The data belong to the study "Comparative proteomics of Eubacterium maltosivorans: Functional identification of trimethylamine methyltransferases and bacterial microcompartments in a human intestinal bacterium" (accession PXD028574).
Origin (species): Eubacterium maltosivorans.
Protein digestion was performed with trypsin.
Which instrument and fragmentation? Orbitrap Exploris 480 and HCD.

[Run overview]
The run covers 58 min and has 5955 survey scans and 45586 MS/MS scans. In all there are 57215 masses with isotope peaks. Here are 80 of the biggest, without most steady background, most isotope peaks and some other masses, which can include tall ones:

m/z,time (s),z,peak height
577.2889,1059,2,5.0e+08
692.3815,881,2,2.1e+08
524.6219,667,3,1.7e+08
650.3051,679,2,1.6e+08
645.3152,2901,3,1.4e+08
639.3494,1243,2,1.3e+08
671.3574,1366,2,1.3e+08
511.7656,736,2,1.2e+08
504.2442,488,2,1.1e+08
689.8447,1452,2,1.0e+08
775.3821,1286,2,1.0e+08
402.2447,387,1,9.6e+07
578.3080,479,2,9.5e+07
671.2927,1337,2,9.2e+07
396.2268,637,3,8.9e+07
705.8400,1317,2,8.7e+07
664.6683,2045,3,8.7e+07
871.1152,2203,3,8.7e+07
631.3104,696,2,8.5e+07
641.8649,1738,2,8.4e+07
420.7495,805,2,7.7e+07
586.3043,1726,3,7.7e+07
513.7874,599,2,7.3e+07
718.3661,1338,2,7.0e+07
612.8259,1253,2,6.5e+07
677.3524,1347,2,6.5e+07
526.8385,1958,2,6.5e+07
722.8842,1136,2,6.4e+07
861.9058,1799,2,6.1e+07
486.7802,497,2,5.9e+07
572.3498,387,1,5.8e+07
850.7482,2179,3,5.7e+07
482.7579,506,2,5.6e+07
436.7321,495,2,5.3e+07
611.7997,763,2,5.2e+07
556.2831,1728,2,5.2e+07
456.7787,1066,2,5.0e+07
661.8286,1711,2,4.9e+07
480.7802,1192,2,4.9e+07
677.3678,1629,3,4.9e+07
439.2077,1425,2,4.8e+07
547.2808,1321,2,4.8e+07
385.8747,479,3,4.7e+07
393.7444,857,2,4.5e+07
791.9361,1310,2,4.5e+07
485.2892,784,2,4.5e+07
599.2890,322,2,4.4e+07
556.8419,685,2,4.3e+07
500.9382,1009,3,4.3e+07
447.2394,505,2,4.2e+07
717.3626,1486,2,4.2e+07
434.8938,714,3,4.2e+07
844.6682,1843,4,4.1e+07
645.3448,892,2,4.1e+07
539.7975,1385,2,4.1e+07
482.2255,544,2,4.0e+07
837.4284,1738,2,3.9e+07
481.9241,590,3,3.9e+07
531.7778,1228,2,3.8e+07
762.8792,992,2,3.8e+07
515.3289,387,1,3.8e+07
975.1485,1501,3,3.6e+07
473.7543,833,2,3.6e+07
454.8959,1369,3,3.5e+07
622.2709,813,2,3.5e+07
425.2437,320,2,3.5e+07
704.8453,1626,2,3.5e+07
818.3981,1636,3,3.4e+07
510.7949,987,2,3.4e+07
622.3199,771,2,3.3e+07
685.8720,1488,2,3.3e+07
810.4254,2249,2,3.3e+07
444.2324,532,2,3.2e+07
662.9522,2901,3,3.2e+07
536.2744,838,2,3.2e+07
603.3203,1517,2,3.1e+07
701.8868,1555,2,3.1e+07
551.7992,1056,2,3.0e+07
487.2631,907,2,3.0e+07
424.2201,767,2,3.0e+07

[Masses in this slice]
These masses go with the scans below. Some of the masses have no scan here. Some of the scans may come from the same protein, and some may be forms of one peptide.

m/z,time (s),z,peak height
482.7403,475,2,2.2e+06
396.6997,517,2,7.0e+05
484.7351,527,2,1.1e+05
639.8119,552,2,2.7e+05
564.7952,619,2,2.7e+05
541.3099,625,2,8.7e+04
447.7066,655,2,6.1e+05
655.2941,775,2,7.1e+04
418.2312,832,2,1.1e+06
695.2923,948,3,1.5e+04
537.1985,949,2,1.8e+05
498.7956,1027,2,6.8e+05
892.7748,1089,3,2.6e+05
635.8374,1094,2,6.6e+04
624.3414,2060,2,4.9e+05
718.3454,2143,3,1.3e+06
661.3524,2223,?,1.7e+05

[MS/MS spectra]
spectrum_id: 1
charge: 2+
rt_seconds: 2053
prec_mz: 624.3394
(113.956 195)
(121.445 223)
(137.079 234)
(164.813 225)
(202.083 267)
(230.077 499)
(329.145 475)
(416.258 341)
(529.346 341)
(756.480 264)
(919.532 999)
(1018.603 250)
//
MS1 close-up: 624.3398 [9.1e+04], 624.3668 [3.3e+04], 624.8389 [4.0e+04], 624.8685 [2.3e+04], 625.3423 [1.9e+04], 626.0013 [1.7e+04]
Peak assignments: {"416.258": "y(4)", "529.346": "y(5)", "756.480": "y(7)", "919.532": "y(8)", "1018.603": "y(9)", "230.077": "b(2)", "329.145": "b(3)", "202.083": "a(2)"}
Leading candidate: NDVYNLLGIRA, 99%
Protein: GTP cyclohydrolase 1 (folE, A0A4P9C6U5)

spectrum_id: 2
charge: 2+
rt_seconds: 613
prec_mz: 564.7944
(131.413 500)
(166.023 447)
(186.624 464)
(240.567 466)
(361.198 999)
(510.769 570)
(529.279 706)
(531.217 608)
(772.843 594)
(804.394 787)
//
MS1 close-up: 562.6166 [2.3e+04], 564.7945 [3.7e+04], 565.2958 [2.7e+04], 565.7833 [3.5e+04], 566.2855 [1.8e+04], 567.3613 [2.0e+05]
Peak assignments: {"361.198": "y(2)", "804.394": "y(6)", "529.279": "y(9)(2+)"}
Leading candidate: APGVAKEDWR, 90%
Protein: Formate dehydrogenase subunit alpha (CPZ25_017800, A0A4P9CBW6)

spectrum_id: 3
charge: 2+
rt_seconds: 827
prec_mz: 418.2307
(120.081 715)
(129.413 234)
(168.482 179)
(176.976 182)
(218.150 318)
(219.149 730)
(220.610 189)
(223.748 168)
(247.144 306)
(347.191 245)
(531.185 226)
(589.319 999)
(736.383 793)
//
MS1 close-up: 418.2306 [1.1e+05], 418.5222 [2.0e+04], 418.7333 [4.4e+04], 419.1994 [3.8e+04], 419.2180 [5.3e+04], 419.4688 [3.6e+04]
Peak assignments: {"218.150": "y(2)", "347.191": "y(3)", "589.319": "y(5)", "736.383": "y(6)", "247.144": "b(2)", "219.149": "a(2)", "120.081": "imm F"}
Leading candidate: VFLEEAK, 99%
Protein: Formate dehydrogenase subunit alpha (CPZ25_017800, A0A4P9CBW6)

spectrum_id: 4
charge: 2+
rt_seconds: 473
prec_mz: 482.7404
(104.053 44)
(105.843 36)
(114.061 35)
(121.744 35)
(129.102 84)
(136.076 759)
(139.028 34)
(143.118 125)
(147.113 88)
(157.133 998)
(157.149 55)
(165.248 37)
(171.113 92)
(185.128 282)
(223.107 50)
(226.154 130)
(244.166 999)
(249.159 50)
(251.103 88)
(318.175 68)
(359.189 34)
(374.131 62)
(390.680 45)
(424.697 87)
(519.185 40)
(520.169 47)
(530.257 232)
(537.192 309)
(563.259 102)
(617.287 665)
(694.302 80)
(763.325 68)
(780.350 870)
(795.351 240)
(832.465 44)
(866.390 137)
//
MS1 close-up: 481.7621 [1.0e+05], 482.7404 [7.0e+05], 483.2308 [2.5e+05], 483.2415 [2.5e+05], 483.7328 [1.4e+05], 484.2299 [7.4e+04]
Peak assignments: {"147.113": "y(1)", "244.166": "y(2)", "359.189": "y(3)", "530.257": "y(5)", "617.287": "y(6)", "780.350": "y(7)", "390.680": "y(7)(2+)", "185.128": "b(2)", "129.102": "y(1)-H2O", "226.154": "y(2)-H2O", "763.325": "y(7)-NH3", "157.133": "a(2)", "223.107": "int YS-CO", "251.103": "int YS", "374.131": "int SGND", "136.076": "imm Y"}
Leading candidate: ALYSGNDPK, 99%
Protein: 3-oxoacyl-[acyl-carrier-protein] synthase 2 (fabF, A0A4P9C408)

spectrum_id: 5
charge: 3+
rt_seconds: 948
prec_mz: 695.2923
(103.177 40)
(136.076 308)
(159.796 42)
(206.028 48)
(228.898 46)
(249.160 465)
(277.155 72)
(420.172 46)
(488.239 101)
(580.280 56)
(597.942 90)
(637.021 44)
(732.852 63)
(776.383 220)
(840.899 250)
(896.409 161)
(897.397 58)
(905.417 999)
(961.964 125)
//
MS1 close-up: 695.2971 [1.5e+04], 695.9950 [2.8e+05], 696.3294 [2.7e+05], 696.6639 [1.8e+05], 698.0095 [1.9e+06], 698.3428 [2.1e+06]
Peak assignments: no ion series assigned
Leading candidate: unidentified

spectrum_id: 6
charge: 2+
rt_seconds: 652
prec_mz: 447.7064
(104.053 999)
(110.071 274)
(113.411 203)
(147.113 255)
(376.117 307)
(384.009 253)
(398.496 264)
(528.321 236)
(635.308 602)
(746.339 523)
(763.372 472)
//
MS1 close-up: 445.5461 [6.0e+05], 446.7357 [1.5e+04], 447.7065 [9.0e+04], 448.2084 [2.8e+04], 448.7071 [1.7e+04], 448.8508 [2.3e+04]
Peak assignments: {"147.113": "y(1)", "635.308": "y(5)", "763.372": "y(6)", "746.339": "y(6)-NH3", "376.117": "int DEM", "104.053": "imm M"}
Leading candidate: MQDEMLK, 80%
Protein: Nucleoid-associated protein CPZ25_016895 (CPZ25_016895, A0A4P9CBA4), if the peptide is right

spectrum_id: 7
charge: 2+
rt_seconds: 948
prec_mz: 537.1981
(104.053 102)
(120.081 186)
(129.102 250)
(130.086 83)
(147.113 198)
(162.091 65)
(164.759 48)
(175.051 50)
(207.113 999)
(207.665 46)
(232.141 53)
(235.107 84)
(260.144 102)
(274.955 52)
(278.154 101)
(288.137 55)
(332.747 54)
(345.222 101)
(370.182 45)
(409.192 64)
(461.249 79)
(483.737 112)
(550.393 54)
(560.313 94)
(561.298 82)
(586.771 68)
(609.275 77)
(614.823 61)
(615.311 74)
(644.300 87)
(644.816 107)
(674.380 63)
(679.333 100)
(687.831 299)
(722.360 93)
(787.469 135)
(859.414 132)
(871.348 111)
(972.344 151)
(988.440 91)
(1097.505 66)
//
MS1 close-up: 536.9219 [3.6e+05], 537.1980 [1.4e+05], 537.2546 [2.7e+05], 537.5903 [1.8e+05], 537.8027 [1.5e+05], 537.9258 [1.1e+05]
Peak assignments: no ion series assigned
Leading candidate: unidentified

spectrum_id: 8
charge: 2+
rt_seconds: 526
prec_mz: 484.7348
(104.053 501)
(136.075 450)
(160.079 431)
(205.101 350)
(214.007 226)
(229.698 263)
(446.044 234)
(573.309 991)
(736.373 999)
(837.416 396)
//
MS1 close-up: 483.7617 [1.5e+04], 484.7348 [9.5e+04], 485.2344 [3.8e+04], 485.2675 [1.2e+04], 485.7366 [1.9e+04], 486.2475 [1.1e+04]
Peak assignments: {"573.309": "y(5)", "736.373": "y(6)", "837.416": "y(7)", "205.101": "a(2)", "104.053": "imm M", "136.075": "imm Y"}
Leading candidate: MTYGQVNR, 90%
Protein: Ribonuclease R (rnr, A0A4P9CF07)

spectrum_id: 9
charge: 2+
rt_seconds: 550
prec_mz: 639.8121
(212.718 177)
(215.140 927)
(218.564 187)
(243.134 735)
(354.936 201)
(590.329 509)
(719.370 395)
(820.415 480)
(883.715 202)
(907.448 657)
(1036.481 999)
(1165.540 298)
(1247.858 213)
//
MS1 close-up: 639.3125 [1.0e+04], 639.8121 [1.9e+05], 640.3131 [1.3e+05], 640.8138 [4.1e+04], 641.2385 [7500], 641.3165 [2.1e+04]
Peak assignments: {"590.329": "y(5)", "719.370": "y(6)", "820.415": "y(7)", "907.448": "y(8)", "1036.481": "y(9)", "1165.540": "y(10)", "243.134": "b(2)", "215.140": "a(2)"}
Leading candidate: IEESTETLNSR, 99%
Protein: 3-oxoacyl-[acyl-carrier-protein] synthase 2 (fabF, A0A4P9C408)

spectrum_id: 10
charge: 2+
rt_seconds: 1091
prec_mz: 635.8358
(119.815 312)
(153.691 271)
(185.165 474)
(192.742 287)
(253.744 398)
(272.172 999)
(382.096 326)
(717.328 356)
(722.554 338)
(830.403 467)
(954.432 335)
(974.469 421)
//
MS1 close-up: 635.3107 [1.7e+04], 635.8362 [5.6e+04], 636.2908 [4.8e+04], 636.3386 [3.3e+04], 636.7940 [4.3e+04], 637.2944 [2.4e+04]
Peak assignments: {"272.172": "y(2)", "717.328": "y(7)", "830.403": "y(8)", "185.165": "a(2)"}
Leading candidate: IVEVLGSADDPR, 90%
Protein: Ribonuclease R (rnr, A0A4P9CF07)

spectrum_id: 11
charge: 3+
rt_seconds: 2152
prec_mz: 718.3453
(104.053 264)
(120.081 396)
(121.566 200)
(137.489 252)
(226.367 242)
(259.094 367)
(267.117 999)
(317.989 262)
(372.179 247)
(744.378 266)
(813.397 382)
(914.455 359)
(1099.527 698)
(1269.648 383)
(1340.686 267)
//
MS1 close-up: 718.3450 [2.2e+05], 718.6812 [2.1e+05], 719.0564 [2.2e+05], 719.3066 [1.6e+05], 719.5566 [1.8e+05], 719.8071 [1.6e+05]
Peak assignments: {"813.397": "y(7)", "914.455": "y(8)", "1099.527": "y(10)", "1269.648": "y(12)", "1340.686": "y(13)", "744.378": "y(14)(2+)", "267.117": "a(2)", "259.094": "int EE", "372.179": "int EEI", "104.053": "imm M", "120.081": "imm F"}
Leading candidate: MYEEIFAGIGQTAEEHLSK, 90%
Protein: GTP cyclohydrolase 1 (folE, A0A4P9C6U5)

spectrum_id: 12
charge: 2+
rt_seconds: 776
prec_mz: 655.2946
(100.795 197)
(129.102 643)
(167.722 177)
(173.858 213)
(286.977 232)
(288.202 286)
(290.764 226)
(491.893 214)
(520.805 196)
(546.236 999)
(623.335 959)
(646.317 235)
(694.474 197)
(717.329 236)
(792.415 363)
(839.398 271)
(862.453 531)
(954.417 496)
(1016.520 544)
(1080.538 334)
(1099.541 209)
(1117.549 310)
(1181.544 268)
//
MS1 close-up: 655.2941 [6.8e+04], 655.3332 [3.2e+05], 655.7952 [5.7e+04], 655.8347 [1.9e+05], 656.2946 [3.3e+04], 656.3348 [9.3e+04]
Peak assignments: {"839.398": "y(7)", "954.417": "y(8)", "546.236": "y(9)(2+)", "717.329": "b(6)"}
Leading candidate: FAHDFVSSEDR, 90%
Protein: Formate dehydrogenase subunit alpha (CPZ25_017800, A0A4P9CBW6)

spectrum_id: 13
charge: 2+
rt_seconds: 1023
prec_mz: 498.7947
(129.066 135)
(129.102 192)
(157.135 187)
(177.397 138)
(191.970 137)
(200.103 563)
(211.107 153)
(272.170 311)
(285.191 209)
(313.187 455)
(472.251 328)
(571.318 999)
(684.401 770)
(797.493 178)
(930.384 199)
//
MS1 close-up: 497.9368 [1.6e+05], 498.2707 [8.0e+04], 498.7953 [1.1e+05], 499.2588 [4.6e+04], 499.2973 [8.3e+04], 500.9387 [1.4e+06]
Peak assignments: {"272.170": "y(2)", "472.251": "y(4)", "571.318": "y(5)", "684.401": "y(6)", "797.493": "y(7)", "129.066": "b(2)", "200.103": "b(3)", "313.187": "b(4)", "285.191": "a(4)"}
Leading candidate: GAALIVAEPR, 99%
Protein: Formate dehydrogenase subunit alpha (CPZ25_017800, A0A4P9CBW6)

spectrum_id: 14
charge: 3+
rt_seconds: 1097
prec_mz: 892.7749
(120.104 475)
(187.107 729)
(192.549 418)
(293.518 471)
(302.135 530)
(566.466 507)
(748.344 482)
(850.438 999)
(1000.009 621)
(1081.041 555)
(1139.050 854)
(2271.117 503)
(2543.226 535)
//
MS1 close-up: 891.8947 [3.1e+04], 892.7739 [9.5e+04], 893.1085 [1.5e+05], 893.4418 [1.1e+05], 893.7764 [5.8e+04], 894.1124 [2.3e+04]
Peak assignments: {"850.438": "y(17)(2+)", "1081.041": "y(21)(2+)", "187.107": "b(2)", "302.135": "b(3)"}
Leading candidate: VSDVDYINAHGTSTALNDKGETAAVK, 60%
Protein: 3-oxoacyl-[acyl-carrier-protein] synthase 2 (fabF, A0A4P9C408), if the peptide is right

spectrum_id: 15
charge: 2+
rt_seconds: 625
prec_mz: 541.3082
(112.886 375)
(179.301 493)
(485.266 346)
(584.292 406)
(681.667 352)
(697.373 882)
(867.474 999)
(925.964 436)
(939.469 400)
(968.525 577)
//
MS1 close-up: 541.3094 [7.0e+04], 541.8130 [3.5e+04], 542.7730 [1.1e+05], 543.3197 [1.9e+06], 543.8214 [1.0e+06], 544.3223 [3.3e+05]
Peak assignments: {"584.292": "y(5)", "697.373": "y(6)", "867.474": "y(8)", "968.525": "y(9)"}
Leading candidate: ITGILQGHSR, 90%
Protein: Ribonuclease R (rnr, A0A4P9CF07)

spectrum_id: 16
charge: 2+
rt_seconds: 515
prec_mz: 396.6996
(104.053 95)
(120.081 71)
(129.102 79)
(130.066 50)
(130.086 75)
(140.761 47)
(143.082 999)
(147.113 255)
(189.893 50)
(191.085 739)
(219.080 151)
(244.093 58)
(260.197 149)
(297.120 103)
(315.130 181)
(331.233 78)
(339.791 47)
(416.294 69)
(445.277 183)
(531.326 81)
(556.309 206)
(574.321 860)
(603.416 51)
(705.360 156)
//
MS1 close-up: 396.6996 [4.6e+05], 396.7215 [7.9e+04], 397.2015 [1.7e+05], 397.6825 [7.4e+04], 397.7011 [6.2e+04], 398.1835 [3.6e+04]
Peak assignments: {"147.113": "y(1)", "260.197": "y(2)", "331.233": "y(3)", "445.277": "y(4)", "574.321": "y(5)", "705.360": "y(6)", "219.080": "b(2)", "129.102": "y(1)-H2O", "130.086": "y(1)-NH3", "556.309": "y(5)-H2O", "191.085": "a(2)", "244.093": "int EN", "297.120": "int ENA-H2O", "315.130": "int ENA", "104.053": "imm M"}
Leading candidate: SMENALK, 99%
Protein: 3-oxoacyl-[acyl-carrier-protein] synthase 2 (fabF, A0A4P9C408)

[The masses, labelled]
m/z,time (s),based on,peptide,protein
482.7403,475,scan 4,ALYSGNDPK,fabF
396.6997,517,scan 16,SMENALK,fabF
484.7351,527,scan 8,MTYGQVNR,rnr
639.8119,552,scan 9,IEESTETLNSR,fabF
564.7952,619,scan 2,APGVAKEDWR,Formate dehydrogenase subunit alpha (A0A4P9CBW6)
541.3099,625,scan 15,ITGILQGHSR,rnr
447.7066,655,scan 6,MQDEMLK (uncertain),"Nucleoid-associated protein CPZ25_016895 (A0A4P9CBA4), if the peptide is right"
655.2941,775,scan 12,FAHDFVSSEDR,Formate dehydrogenase subunit alpha (A0A4P9CBW6)
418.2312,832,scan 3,VFLEEAK,Formate dehydrogenase subunit alpha (A0A4P9CBW6)
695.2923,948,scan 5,unlabelled,-
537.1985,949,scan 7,unlabelled,-
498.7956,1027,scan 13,GAALIVAEPR,Formate dehydrogenase subunit alpha (A0A4P9CBW6)
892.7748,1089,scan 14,VSDVDYINAHGTSTALNDKGETAAVK (uncertain),"fabF, if the peptide is right"
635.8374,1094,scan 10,IVEVLGSADDPR,rnr
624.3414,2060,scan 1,NDVYNLLGIRA,folE
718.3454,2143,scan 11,MYEEIFAGIGQTAEEHLSK,folE
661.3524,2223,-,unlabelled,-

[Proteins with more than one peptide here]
- Scans 1 and 11: 2 peptides of GTP cyclohydrolase 1 (folE, A0A4P9C6U5). These scans cover residues 36-54 and 176-186 of its 186 residues.
- Scans 2, 3, 12 and 13: 4 peptides of Formate dehydrogenase subunit alpha (CPZ25_017800, A0A4P9CBW6). These scans cover residues 266-276, 406-415, 681-690 and 889-895 of its 895 residues.
- Scans 4, 9 and 16: 3 peptides of 3-oxoacyl-[acyl-carrier-protein] synthase 2 (fabF, A0A4P9C408). These scans cover residues 113-123, 206-214 and 280-286 of its 411 residues. Scan 14 may belong here too.
- Scans 8, 10 and 15: 3 peptides of Ribonuclease R (rnr, A0A4P9CF07). These scans cover residues 72-81, 199-210 and 370-377 of its 717 residues.